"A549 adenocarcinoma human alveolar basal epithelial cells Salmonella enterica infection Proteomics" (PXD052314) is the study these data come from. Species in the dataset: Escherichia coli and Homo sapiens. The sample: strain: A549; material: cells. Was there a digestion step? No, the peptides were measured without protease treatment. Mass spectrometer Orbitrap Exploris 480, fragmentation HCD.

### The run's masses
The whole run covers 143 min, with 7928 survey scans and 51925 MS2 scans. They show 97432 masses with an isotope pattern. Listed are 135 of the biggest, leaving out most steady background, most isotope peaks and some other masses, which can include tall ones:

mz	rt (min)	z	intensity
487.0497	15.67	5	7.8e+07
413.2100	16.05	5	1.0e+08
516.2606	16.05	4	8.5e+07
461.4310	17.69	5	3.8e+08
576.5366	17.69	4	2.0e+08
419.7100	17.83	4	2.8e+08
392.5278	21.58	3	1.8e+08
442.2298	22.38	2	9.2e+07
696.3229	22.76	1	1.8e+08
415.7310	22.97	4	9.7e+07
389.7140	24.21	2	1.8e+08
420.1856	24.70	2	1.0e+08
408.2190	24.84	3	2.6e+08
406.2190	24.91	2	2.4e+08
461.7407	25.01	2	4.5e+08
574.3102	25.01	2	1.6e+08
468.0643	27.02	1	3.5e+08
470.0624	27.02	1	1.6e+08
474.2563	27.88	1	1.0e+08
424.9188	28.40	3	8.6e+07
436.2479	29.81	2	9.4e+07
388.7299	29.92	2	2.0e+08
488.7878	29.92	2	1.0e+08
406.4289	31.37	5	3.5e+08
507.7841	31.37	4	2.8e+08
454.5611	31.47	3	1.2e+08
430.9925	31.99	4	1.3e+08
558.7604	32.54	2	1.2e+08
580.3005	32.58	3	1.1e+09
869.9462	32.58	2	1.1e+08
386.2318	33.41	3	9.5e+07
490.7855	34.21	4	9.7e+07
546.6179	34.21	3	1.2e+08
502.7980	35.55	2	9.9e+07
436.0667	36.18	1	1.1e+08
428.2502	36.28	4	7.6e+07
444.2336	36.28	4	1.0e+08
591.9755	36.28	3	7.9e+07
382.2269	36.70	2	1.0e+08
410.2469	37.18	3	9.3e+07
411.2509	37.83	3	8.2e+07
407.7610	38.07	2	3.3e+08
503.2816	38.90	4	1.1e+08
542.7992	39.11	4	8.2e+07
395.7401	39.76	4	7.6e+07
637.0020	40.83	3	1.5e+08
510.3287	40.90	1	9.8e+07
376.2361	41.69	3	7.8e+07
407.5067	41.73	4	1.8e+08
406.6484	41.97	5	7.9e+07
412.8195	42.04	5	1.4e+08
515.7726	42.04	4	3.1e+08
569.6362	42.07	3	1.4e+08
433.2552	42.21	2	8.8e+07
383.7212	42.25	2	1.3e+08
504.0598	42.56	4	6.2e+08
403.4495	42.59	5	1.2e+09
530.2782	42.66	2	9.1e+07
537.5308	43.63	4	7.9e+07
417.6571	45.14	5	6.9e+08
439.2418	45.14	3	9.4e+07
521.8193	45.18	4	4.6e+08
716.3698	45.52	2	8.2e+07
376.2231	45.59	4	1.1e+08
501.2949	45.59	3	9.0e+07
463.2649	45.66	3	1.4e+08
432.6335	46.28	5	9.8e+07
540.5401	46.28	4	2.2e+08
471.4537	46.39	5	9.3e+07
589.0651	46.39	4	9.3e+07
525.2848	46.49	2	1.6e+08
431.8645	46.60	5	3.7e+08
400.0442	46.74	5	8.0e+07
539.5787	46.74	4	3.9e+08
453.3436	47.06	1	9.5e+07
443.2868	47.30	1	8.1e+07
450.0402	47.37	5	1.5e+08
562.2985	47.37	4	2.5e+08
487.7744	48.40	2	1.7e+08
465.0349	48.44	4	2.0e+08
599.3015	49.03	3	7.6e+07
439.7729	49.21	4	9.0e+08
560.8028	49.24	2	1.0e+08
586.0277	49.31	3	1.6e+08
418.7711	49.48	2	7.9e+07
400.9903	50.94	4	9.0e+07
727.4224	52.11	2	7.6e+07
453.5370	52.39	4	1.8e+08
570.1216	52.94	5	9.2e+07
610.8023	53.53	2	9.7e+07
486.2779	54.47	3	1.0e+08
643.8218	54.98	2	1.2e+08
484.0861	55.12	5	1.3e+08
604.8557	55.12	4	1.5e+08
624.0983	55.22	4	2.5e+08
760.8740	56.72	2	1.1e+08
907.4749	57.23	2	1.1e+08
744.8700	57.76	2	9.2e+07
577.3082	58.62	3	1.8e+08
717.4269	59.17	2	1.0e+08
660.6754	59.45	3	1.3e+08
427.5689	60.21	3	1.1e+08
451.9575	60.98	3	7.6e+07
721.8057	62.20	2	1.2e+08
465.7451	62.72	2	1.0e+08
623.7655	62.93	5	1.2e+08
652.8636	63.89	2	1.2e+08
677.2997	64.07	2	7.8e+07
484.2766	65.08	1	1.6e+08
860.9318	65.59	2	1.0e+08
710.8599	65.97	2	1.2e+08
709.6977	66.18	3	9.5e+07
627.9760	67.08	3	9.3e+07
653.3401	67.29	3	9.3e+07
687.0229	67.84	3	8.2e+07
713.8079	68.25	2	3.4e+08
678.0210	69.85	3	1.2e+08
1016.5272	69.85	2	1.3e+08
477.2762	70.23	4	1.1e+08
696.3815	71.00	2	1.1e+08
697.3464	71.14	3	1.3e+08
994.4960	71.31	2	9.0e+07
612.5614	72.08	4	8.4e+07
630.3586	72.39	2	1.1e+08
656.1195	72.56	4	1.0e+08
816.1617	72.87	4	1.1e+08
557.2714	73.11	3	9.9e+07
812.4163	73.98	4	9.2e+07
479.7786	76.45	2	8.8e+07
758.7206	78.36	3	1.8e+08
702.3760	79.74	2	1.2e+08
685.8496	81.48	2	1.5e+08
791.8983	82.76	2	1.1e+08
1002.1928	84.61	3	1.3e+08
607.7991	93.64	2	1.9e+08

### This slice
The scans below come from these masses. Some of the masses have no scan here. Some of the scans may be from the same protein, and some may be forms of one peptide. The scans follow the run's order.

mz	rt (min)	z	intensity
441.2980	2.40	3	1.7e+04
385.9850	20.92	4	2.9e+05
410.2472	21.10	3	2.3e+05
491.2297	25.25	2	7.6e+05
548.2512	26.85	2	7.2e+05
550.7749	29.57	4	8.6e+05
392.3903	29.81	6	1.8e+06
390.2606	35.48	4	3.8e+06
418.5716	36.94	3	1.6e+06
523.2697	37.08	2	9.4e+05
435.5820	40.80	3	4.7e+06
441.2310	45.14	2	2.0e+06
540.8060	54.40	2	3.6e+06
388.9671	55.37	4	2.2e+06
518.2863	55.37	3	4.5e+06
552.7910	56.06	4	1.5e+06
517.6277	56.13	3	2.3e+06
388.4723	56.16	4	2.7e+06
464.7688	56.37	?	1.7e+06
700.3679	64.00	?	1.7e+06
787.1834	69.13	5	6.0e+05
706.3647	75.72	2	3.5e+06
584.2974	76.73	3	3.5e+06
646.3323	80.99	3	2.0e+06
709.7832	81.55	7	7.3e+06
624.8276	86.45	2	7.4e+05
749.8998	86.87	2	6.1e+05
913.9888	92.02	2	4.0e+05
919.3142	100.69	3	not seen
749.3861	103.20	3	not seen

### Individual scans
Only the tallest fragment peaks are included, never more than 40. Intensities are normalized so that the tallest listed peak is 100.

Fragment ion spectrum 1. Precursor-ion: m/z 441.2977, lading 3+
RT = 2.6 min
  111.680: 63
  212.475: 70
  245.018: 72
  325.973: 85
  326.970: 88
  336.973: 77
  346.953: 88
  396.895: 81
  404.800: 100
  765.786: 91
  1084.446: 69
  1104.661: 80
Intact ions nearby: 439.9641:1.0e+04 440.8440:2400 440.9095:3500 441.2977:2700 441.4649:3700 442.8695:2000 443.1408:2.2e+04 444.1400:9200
Rank 1: no peptide assigned

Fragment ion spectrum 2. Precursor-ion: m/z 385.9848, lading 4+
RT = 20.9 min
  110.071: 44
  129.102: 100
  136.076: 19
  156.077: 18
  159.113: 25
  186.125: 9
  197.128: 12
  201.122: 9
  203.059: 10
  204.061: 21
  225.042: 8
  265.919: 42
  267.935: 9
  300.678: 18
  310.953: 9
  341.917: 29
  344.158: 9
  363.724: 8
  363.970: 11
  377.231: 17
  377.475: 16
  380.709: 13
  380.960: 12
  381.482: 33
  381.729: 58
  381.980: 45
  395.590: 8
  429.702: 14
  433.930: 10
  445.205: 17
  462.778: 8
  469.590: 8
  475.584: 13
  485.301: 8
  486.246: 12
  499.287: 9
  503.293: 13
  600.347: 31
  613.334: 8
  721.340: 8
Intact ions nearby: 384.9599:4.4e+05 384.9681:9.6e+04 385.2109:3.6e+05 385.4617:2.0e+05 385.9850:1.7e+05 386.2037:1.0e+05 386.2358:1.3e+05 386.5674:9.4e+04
Rank 1: not identified

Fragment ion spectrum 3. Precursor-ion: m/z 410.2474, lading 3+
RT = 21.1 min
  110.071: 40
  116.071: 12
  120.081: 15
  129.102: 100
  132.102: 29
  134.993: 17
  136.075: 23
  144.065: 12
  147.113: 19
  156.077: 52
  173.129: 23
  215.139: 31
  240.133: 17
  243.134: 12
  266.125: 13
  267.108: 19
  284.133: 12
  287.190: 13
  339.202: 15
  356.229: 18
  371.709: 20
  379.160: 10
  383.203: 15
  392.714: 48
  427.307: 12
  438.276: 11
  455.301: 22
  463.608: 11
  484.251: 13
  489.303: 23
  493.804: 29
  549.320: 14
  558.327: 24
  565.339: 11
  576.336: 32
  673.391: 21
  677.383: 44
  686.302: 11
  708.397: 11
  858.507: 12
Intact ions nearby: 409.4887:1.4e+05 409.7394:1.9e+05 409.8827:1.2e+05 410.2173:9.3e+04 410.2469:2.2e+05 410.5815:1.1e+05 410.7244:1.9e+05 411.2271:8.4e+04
Rank 1: LEKGLDGAKKAV (prob. 0.90)
Protein: Dermcidin (DCD, P81605), a common contaminant
Fragment matches:
215.139	a2
243.134	b2
287.190	y6^2
392.714	b8^2
493.804	y10^2
549.320	y11-H2O^2
558.327	y11^2
858.507	y9

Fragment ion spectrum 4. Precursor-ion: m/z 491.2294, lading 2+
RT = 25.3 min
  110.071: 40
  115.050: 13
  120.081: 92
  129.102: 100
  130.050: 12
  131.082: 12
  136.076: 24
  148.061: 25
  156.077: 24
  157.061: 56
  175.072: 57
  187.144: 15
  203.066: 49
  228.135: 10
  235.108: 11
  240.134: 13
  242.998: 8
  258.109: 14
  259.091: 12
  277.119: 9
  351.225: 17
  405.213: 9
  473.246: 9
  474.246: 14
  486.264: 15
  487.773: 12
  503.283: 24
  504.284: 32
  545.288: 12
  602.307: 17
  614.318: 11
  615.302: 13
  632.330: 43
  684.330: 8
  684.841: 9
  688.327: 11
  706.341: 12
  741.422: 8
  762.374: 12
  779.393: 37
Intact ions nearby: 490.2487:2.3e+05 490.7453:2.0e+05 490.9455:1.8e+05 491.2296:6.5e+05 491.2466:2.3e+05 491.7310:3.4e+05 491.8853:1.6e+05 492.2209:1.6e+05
Rank 1: SDFEKVQE (prob. 0.99)
Protein: Phosphomannomutase 2 (PMM2, O15305)
Fragment matches:
120.081	F immonium
130.050	y1-H2O
148.061	y1
175.072	a2
203.066	b2
228.135	internal VQ
258.109	y2-H2O
259.091	y2-NH3
277.119	internal FE
405.213	internal FEK
503.283	y4
504.284	internal FEKV
614.318	y5-H2O
615.302	y5-NH3
632.330	y5
688.327	b6-H2O
706.341	b6
762.374	y6-NH3
779.393	y6

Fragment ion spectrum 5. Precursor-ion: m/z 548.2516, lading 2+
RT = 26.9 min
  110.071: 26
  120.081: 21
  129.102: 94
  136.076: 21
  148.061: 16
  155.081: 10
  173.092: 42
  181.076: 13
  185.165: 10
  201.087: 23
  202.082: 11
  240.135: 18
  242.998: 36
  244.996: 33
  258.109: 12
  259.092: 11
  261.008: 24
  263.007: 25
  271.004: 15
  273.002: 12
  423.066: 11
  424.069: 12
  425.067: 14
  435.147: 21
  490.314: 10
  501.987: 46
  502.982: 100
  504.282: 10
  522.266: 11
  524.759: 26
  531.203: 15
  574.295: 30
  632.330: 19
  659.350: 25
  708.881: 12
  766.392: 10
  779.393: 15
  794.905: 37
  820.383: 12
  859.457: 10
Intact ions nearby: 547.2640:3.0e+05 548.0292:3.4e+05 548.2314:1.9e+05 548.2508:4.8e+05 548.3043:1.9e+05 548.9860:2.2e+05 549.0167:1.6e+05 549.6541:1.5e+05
Relative to scan 4, the neutral mass is about 114.04 Da heavier. The peaks in common include scan 4's y1, y5 and y6. Shifted by that mass: that scan's b6 to 820.383 (b8 here).
Rank 1: GGSDFEKVQE (prob. 0.90)
Protein: Phosphomannomutase 2 (PMM2, O15305)
Fragment matches:
120.081	F immonium
148.061	y1
202.082	b3
258.109	y2-H2O
259.092	y2-NH3
632.330	y5
779.393	y6
820.383	b8

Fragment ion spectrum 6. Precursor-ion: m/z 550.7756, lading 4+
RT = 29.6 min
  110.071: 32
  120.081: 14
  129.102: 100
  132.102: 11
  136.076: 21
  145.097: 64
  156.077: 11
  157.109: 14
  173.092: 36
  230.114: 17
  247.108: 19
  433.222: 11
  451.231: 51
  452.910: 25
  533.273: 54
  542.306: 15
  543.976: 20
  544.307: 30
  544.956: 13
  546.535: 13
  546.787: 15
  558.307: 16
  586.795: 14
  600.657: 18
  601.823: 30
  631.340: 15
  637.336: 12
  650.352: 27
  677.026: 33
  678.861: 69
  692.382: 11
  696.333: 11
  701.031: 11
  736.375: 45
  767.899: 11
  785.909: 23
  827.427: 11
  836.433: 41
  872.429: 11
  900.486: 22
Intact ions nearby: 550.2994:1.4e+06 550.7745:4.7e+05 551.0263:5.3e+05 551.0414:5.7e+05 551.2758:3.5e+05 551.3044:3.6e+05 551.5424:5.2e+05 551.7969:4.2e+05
Rank 1: no reliable match

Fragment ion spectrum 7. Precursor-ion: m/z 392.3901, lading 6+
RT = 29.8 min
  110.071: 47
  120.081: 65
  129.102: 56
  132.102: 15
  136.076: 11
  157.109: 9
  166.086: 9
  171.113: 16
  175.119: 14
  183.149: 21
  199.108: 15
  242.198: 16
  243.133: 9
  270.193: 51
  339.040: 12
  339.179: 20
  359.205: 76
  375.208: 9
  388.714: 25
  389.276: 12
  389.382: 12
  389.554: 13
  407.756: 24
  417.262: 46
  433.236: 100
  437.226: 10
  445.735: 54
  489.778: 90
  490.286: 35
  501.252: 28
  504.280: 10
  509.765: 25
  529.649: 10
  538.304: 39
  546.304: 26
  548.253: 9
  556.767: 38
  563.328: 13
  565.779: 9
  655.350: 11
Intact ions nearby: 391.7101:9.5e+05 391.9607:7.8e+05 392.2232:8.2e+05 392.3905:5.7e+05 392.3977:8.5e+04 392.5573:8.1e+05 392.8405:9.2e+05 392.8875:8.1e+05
Rank 1: no reliable match

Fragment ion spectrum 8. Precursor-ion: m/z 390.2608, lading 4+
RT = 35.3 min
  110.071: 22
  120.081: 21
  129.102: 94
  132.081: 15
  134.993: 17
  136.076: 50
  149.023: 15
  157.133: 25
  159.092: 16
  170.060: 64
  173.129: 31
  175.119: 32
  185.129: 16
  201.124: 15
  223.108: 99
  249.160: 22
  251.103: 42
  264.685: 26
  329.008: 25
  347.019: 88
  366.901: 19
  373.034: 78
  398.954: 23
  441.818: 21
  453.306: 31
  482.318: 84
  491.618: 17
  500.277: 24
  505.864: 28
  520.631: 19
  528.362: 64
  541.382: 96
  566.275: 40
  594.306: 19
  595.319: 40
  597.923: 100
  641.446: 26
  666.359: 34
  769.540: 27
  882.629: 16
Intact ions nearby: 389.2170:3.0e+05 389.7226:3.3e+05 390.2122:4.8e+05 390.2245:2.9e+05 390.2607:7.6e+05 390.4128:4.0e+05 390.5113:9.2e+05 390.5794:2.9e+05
Rank 1: LSYIAKIKLPKKR (prob. 0.99)
Protein: Phosphomannomutase 2 (PMM2, O15305)
Fragment matches:
136.076	Y immonium
157.133	internal IA-CO
173.129	a2
175.119	y1
185.129	internal IA
201.124	b2
223.108	internal SY-CO
251.103	internal SY
264.685	y4^2
398.954	y10^3
441.818	y7^2
453.306	y11^3
482.318	y12^3
505.864	y8^2
528.362	y4
541.382	y9^2
597.923	y10^2
641.446	y5
769.540	y6
882.629	y7

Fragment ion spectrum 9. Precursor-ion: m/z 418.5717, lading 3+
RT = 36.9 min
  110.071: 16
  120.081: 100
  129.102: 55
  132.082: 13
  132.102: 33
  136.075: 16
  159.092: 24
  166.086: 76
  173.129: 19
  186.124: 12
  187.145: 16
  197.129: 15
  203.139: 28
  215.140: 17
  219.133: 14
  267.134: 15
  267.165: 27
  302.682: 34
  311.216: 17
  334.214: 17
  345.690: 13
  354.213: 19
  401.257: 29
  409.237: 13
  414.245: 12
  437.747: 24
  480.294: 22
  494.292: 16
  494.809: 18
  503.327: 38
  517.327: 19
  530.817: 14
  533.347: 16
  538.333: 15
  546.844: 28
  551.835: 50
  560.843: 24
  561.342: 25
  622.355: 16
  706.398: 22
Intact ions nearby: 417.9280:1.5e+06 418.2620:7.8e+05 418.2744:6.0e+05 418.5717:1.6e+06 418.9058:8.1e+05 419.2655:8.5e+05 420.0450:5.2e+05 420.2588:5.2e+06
Rank 1: RKEFAGKGLTF (prob. 0.99)
Protein: Phosphomannomutase 2 (PMM2, O15305)
Fragment matches:
120.081	F immonium
166.086	y1
267.134	y2
409.237	b7^2
414.245	b3
437.747	b8^2
494.292	b9^2
622.355	y6

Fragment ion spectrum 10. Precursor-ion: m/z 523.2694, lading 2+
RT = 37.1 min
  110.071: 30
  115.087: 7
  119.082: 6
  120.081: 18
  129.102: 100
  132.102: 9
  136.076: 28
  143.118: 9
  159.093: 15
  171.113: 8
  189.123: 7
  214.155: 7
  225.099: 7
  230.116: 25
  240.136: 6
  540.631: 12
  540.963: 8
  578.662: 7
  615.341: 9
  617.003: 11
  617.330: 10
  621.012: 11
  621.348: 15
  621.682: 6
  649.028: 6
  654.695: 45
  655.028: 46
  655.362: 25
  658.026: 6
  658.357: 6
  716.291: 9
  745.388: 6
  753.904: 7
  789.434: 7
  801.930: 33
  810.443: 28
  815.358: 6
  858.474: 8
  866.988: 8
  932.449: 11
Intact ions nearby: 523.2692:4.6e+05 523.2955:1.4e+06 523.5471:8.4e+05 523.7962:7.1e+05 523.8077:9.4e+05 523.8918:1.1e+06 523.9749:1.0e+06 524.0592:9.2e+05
Rank 1: not identified

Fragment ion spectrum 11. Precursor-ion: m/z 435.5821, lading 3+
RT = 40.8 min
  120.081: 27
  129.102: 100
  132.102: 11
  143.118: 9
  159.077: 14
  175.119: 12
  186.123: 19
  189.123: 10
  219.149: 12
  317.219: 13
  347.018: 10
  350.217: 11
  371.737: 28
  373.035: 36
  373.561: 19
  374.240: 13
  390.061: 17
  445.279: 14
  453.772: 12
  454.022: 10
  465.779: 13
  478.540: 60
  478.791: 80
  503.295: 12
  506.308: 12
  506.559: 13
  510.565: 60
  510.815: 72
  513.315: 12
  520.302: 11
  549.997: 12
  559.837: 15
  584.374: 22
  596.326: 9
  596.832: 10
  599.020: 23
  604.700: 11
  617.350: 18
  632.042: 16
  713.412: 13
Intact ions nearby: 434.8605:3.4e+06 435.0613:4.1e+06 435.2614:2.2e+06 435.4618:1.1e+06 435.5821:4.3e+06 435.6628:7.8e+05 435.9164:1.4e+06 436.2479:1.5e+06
Rank 1: ADLRKEFAGKGL (prob. 0.99)
Protein: Phosphomannomutase 2 (PMM2, O15305)
Fragment matches:
120.081	F immonium
132.102	y1
159.077	a2
189.123	y2
317.219	y3
373.561	y10^3
374.240	y4
445.279	y5
503.295	y9^2
559.837	y10^2
617.350	y11^2

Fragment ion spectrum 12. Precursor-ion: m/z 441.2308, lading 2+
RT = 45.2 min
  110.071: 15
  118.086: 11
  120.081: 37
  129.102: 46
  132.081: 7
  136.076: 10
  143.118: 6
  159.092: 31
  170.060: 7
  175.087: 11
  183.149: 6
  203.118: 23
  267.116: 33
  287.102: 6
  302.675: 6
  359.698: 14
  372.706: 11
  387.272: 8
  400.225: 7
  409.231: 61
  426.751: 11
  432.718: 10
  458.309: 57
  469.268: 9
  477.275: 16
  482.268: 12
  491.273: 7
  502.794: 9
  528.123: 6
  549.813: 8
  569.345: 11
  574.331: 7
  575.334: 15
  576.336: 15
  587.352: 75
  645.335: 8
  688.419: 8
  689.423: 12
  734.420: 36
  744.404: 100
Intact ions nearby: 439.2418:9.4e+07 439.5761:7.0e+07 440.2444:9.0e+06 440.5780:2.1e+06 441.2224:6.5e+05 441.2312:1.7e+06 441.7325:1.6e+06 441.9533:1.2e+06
Rank 1: no peptide assigned

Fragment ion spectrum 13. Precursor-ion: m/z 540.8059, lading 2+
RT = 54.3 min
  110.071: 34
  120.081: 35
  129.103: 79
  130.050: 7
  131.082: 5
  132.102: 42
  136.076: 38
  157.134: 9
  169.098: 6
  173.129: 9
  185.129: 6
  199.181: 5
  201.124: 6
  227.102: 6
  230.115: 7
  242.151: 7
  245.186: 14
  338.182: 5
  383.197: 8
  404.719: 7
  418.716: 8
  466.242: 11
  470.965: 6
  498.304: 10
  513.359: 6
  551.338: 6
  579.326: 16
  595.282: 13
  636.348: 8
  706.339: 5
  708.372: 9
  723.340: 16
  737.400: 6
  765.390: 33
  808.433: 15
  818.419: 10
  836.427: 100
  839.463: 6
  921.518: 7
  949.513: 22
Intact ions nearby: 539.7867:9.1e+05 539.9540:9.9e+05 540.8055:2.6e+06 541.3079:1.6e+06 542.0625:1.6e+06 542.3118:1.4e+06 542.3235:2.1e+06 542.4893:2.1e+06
Rank 1: IQSHLGEALI (prob. 0.99)
Protein: Phosphomannomutase 2 (PMM2, O15305)
Fragment matches:
110.071	H immonium
132.102	y1
157.134	internal AL-CO
185.129	internal AL
242.151	b2
245.186	y2
338.182	internal SHL
383.197	b7^2
418.716	b8^2
466.242	b4
579.326	b5
636.348	b6
737.400	a7
765.390	b7
808.433	a8
818.419	b8-H2O
836.427	b8
839.463	y8
921.518	a9
949.513	b9

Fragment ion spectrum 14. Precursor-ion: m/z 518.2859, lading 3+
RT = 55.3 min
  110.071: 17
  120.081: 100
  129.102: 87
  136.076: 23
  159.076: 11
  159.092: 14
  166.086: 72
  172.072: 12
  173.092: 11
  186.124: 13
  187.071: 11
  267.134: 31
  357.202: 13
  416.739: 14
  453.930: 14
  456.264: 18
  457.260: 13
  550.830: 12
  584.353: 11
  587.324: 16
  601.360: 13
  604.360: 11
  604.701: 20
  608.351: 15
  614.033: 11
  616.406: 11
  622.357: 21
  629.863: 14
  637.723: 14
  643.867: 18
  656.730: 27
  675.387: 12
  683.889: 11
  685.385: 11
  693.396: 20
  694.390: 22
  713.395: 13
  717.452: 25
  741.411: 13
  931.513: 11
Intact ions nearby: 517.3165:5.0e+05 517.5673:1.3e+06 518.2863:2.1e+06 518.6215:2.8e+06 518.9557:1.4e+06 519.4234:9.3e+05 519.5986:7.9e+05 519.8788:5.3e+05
Relative to scan 11, the neutral mass is about 248.11 Da heavier. Shifted by that mass, divided by the ion's charge: that scan's y4 to 622.357 (y6 here), y5 to 693.396 (y7 here), y10^3 to 456.264 (y12^3 here), y11^2 to 741.411 (y13^2 here).
Rank 1: ADLRKEFAGKGLTF (prob. 0.99)
Protein: Phosphomannomutase 2 (PMM2, O15305)
Fragment matches:
120.081	F immonium
159.076	a2
166.086	y1
186.124	internal GK
187.071	b2
267.134	y2
357.202	b6^2
456.264	y12^3
584.353	b5
587.324	b11^2
622.357	y6
643.867	b12^2
675.387	y7-H2O
685.385	b13-H2O^2
693.396	y7
694.390	b13^2
713.395	b6
741.411	y13^2

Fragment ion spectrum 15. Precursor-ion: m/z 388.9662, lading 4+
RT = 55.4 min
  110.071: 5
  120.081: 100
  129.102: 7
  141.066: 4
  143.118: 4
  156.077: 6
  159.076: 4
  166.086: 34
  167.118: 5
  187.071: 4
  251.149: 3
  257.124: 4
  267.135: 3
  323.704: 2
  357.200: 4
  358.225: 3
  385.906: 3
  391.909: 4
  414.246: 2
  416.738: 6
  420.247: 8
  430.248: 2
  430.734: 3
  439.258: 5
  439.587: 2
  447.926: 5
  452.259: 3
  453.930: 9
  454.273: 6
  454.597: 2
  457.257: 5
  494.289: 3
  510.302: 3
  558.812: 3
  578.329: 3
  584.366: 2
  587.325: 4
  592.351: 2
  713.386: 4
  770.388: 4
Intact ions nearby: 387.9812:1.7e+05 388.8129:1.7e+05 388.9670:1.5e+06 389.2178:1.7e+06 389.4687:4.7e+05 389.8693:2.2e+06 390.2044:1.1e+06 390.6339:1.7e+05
The same neutral mass as scan 14, in a different charge state and at about the same time. Shared peaks include that scan's b2, b6, b6^2, b11^2, y1 and y2.
Rank 1: ADLRKEFAGKGLTF (prob. 0.99)
Protein: Phosphomannomutase 2 (PMM2, O15305)
Fragment matches:
120.081	F immonium
159.076	a2
166.086	y1
187.071	b2
267.135	y2
357.200	b6^2
414.246	internal RKE
430.734	b7^2
558.812	b10^2
587.325	b11^2
713.386	b6

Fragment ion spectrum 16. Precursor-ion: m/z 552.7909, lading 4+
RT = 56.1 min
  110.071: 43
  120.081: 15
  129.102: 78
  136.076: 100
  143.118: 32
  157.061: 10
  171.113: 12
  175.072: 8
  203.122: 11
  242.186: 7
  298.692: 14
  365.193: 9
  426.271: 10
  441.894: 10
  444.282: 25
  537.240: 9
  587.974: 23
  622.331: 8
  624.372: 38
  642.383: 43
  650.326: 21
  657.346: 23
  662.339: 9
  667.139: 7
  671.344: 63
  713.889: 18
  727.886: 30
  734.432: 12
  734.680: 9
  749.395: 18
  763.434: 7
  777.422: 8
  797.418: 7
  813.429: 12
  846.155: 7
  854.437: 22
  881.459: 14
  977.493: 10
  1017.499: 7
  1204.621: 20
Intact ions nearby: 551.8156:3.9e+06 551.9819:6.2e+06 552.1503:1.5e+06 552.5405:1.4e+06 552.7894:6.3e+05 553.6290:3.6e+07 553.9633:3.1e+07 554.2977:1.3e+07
Rank 1: unknown
Several fragments fit a peptide of similar m/z: KLTTPTYGDLNHLVS, charge 3, m/z 553.63; its peaks: b2 242.186, b4 444.282, b6 642.383, y7 797.418, y8 854.437, b9 977.493, y9 1017.499, b11 1204.621

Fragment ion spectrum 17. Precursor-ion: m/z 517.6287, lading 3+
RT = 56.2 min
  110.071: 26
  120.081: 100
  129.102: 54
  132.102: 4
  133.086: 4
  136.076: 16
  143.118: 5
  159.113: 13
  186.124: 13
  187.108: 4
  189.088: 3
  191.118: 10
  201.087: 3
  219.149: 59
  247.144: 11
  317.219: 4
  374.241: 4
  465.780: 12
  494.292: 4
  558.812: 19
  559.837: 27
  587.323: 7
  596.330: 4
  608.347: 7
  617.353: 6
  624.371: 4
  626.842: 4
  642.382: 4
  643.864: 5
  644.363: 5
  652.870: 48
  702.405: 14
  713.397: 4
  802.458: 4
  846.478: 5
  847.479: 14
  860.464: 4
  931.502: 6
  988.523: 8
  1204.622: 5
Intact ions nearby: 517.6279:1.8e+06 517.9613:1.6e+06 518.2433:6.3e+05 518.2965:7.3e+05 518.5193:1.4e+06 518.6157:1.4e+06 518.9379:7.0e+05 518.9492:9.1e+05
Against scan 11, the neutral mass is about 246.14 Da heavier. Recurring here: that scan's y1, y3, y4, y10^2 and y11^2.
Rank 1: FVADLRKEFAGKGL (prob. 0.98)
Protein: Phosphomannomutase 2 (PMM2, O15305)
Fragment matches:
120.081	F immonium
132.102	y1
159.113	y3^2
186.124	internal GK
219.149	a2
247.144	b2
317.219	y3
374.241	y4
494.292	y9-H2O^2
559.837	y10^2
608.347	y11-H2O^2
617.353	y11^2
643.864	y12-H2O^2
644.363	y12-NH3^2
652.870	y12^2

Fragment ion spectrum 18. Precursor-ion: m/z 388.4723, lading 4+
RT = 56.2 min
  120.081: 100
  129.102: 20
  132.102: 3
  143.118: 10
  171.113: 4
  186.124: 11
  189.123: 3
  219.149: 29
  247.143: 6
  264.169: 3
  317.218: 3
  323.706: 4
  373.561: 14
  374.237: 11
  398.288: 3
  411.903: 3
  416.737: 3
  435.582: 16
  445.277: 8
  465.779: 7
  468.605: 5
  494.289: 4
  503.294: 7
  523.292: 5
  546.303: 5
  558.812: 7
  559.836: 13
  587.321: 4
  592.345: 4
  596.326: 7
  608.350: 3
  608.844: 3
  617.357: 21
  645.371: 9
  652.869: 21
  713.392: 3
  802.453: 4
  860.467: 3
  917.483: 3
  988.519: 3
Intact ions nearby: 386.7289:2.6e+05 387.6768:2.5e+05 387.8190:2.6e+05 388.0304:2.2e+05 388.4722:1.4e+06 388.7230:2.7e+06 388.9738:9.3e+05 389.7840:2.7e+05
The same neutral mass as scan 17, at another charge and at about the same time. Recurring here: scan 17's b2, y1, y3, y4, y10^2, y11^2 and y12^2.
Rank 1: FVADLRKEFAGKGL (prob. 0.99)
Protein: Phosphomannomutase 2 (PMM2, O15305)
Fragment matches:
120.081	F immonium
132.102	y1
171.113	y2-H2O
186.124	internal GK
189.123	y2
219.149	a2
247.143	b2
317.218	y3
373.561	y10^3
374.237	y4
398.288	internal LRK
411.903	y11^3
435.582	y12^3
445.277	y5
468.605	y13^3
494.289	y9-H2O^2
503.294	y9^2
559.836	y10^2
592.345	y6
608.350	y11-H2O^2
608.844	y11-NH3^2
617.357	y11^2
652.869	y12^2

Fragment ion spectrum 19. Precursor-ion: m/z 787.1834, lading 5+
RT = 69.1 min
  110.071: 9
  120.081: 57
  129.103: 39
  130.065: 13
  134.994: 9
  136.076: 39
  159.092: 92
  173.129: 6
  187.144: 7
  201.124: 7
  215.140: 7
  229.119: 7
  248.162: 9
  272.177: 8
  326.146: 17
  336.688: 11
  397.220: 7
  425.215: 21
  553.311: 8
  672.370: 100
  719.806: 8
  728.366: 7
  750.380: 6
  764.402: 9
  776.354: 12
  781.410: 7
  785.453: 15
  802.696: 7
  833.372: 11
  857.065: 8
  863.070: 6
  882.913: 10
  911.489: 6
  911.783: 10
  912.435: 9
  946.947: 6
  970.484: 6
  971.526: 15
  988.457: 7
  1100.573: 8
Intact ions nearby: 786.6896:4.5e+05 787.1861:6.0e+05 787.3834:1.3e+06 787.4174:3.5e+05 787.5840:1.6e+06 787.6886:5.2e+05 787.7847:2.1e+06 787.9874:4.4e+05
Rank 1: none found

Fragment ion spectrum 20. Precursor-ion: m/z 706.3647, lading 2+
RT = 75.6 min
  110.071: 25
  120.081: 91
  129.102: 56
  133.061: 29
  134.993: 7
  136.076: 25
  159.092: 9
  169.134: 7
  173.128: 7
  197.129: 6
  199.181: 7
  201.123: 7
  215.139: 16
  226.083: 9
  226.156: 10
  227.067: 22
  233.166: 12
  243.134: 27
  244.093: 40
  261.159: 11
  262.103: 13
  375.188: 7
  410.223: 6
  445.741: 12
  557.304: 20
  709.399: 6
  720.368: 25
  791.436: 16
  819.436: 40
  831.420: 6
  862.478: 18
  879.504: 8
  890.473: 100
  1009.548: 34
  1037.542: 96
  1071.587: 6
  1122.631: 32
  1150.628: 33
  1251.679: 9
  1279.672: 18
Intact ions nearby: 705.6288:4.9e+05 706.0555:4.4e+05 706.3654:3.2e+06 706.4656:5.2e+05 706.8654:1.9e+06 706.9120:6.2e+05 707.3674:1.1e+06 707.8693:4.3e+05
Rank 1: no confident match

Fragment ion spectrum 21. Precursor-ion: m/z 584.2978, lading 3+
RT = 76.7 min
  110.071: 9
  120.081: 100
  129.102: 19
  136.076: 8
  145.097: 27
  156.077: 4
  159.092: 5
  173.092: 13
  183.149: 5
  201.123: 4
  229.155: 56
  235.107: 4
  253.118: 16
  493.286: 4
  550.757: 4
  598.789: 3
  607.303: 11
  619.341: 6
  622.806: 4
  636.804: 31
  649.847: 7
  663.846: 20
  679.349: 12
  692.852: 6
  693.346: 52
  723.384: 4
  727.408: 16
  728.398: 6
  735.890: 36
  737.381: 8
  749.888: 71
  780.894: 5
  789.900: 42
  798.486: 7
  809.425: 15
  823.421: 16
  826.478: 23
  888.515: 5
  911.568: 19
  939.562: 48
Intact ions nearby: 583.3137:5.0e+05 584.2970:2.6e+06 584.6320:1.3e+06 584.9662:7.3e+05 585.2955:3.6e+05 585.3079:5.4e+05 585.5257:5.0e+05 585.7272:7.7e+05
Rank 1: TAPEDTRRICELLFS (prob. 0.90)
Protein: Phosphomannomutase 2 (PMM2, O15305)
Fragment matches:
120.081	F immonium
145.097	a2
173.092	b2
235.107	y2-H2O
253.118	y2
619.341	y10^2
636.804	b11^2
693.346	b12^2
749.888	b13^2
780.894	y13-H2O^2
789.900	y13^2
823.421	b14^2

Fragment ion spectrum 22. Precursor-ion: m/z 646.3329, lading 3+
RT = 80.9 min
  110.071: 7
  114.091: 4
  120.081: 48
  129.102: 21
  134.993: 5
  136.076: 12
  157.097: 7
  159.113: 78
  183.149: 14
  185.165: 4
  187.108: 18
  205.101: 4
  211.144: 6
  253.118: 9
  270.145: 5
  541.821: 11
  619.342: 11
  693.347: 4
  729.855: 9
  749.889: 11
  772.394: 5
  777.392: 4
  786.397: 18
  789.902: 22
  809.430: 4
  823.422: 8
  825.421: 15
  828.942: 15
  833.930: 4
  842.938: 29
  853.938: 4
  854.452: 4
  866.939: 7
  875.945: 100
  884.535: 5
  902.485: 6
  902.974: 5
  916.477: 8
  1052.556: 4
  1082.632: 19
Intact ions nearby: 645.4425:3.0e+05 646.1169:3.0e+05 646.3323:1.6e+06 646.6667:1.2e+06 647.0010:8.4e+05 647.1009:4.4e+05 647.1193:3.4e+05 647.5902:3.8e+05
Relative to scan 21, this peptide measures about 186.11 Da heavier. Recurring here: that scan's y2, y10^2 and y13^2. Moved by the same mass, divided by the ion's charge: scan 21's b11^2 to 729.855 (b13^2 here), b12^2 to 786.397 (b14^2 here), b13^2 to 842.938 (b15^2 here), b14^2 to 916.477 (b16^2 here).
Rank 1: SVTAPEDTRRICELLFS (prob. 0.99)
Protein: Phosphomannomutase 2 (PMM2, O15305)
Fragment matches:
120.081	F immonium
159.113	a2
187.108	b2
253.118	y2
270.145	b3-H2O
619.342	y10^2
729.855	b13^2
777.392	b14-H2O^2
786.397	b14^2
789.902	y13^2
825.421	y14^2
833.930	b15-H2O^2
842.938	b15^2
866.939	y15-H2O^2
875.945	y15^2
916.477	b16^2

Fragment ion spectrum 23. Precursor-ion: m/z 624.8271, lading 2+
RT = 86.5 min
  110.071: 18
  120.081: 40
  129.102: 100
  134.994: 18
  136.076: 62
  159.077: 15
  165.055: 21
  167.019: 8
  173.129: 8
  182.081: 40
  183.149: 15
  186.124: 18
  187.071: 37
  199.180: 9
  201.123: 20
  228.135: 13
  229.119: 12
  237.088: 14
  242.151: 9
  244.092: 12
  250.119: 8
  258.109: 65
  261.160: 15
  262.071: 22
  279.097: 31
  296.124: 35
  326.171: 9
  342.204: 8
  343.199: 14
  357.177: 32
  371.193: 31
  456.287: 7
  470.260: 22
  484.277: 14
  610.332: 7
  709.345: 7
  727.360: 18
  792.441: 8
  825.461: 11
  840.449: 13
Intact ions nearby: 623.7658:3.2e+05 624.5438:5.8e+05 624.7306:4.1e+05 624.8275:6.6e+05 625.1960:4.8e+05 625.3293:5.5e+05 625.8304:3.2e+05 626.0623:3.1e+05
Rank 1: GEALIQDLINY (prob. 0.99)
Protein: Phosphomannomutase 2 (PMM2, O15305)
Fragment matches:
136.076	Y immonium
159.077	a2
182.081	y1
187.071	b2
201.123	internal DL-CO
228.135	internal IN
229.119	internal DL
242.151	internal IQ
244.092	internal QD
258.109	b3
279.097	y2-NH3
296.124	y2
342.204	internal DLI
343.199	a4
357.177	internal IQD
371.193	b4
470.260	internal LIQD
484.277	b5
727.360	b7
840.449	b8

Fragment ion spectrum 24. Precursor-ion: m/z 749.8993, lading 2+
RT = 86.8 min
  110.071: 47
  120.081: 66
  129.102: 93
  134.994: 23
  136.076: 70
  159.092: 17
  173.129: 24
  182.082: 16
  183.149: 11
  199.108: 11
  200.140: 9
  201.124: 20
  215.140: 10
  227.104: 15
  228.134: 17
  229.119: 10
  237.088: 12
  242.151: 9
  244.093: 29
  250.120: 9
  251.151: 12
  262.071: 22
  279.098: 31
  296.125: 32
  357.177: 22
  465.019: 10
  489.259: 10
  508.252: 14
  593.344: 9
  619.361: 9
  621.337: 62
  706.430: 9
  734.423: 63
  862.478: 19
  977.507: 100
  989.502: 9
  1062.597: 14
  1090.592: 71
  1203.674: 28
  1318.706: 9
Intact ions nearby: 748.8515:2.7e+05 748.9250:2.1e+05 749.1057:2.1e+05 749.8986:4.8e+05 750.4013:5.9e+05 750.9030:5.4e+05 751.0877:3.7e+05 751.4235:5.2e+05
Compared with scan 23, this peptide measures about 250.14 Da heavier. Shared peaks include scan 23's y1 and y2. Shifted by that mass: that scan's b3 to 508.252 (b5 here), b4 to 621.337 (b6 here), b5 to 734.423 (b7 here), b7 to 977.507 (b9 here), b8 to 1090.592 (b10 here).
Rank 1: HLGEALIQDLINY (prob. 0.99)
Protein: Phosphomannomutase 2 (PMM2, O15305)
Fragment matches:
110.071	H immonium
136.076	Y immonium
182.082	y1
200.140	internal IN-CO
201.124	internal DL-CO
228.134	internal IN
229.119	internal DL
242.151	internal IQ
244.093	internal QD
251.151	b2
279.098	y2-NH3
296.125	y2
357.177	internal IQD
489.259	b9^2
508.252	b5
593.344	a6
621.337	b6
706.430	a7
734.423	b7
862.478	b8
977.507	b9
1062.597	a10
1090.592	b10
1203.674	b11

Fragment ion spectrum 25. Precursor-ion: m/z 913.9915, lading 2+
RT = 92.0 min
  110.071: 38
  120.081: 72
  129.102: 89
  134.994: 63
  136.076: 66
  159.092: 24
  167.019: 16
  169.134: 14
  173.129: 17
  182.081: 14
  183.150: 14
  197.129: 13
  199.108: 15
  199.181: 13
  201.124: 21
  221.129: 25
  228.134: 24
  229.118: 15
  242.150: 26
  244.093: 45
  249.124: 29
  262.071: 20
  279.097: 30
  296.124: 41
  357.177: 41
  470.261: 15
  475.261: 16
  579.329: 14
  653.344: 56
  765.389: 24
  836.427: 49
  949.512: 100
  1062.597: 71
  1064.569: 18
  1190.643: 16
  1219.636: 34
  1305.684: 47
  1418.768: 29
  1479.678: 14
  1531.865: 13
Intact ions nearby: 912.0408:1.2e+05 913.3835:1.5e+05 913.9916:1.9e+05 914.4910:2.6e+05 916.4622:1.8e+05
Compared with scan 24, the neutral mass is about 328.18 Da heavier. The peaks in common include that scan's y1 and y2. Shifted by that mass: scan 24's b2 to 579.329 (b5 here), b5 to 836.427 (b8 here), b6 to 949.512 (b9 here), b7 to 1062.597 (b10 here), b9 to 1305.684 (b12 here).
Rank 1: IQSHLGEALIQDLINY (prob. 0.90)
Protein: Phosphomannomutase 2 (PMM2, O15305)
Fragment matches:
110.071	H immonium
136.076	Y immonium
182.081	y1
201.124	internal DL-CO
228.134	internal IN
229.118	internal DL
242.150	b2
244.093	internal QD
279.097	y2-NH3
296.124	y2
357.177	internal IQD
470.261	internal LIQD
475.261	b9^2
579.329	b5
653.344	b12^2
765.389	b7
836.427	b8
949.512	b9
1062.597	b10
1305.684	b12
1418.768	b13
1531.865	b14

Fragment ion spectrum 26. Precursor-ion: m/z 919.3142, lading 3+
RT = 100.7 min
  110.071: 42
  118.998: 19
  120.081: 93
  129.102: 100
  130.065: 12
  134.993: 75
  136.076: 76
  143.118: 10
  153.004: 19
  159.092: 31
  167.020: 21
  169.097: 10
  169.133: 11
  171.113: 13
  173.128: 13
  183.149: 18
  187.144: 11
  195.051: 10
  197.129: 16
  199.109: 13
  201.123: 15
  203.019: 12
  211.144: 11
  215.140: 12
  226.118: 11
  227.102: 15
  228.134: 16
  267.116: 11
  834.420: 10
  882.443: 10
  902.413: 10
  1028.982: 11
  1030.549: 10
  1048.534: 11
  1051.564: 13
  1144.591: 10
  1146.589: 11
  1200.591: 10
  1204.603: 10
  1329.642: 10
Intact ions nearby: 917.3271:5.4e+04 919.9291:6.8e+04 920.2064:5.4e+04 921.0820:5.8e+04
Rank 1: no peptide assigned

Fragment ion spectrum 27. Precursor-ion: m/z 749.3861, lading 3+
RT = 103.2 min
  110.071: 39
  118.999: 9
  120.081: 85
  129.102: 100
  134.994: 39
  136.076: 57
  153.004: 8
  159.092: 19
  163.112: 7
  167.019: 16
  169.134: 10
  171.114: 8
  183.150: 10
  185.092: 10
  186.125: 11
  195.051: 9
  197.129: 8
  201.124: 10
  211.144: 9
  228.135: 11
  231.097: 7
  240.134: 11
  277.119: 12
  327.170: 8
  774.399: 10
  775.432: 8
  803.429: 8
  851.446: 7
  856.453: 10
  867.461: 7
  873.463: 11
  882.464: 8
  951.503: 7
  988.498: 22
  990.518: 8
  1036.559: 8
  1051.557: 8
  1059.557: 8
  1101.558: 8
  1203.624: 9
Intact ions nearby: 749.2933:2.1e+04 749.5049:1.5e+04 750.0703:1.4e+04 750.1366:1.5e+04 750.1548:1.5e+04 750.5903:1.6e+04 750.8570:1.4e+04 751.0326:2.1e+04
Rank 1: none found

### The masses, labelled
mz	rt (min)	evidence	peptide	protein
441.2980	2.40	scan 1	not assigned	-
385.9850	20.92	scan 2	not assigned	-
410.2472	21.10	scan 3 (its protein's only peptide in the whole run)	LEKGLDGAKKAV	DCD, a contaminant (rests on one peptide)
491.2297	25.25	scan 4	SDFEKVQE	PMM2
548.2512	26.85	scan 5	GGSDFEKVQE	PMM2
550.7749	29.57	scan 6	not assigned	-
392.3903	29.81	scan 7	not assigned	-
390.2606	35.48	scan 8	LSYIAKIKLPKKR	PMM2
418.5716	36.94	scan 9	RKEFAGKGLTF	PMM2
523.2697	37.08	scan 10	not assigned	-
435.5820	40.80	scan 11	ADLRKEFAGKGL	PMM2
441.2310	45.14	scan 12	not assigned	-
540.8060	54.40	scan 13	IQSHLGEALI	PMM2
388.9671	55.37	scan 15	ADLRKEFAGKGLTF	PMM2
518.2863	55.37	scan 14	ADLRKEFAGKGLTF	PMM2
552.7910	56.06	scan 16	not assigned	-
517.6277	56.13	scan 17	FVADLRKEFAGKGL	PMM2
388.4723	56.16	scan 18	FVADLRKEFAGKGL	PMM2
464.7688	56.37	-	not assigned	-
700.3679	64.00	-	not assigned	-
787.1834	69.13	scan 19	not assigned	-
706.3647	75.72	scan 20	not assigned	-
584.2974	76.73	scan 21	TAPEDTRRICELLFS	PMM2
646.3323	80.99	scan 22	SVTAPEDTRRICELLFS	PMM2
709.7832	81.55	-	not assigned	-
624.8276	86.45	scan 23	GEALIQDLINY	PMM2
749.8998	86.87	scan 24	HLGEALIQDLINY	PMM2
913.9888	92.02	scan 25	IQSHLGEALIQDLINY	PMM2
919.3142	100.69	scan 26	not assigned	-
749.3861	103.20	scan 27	not assigned	-

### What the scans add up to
- Scans 4, 5, 8, 9, 11, 13, 14, 15, 17, 18, 21, 22, 23, 24 and 25: 13 peptides of Phosphomannomutase 2 (PMM2, O15305). These scans cover residues 45-54, 87-102, 104-116, 157-172 and 230-246 of its 246 residues.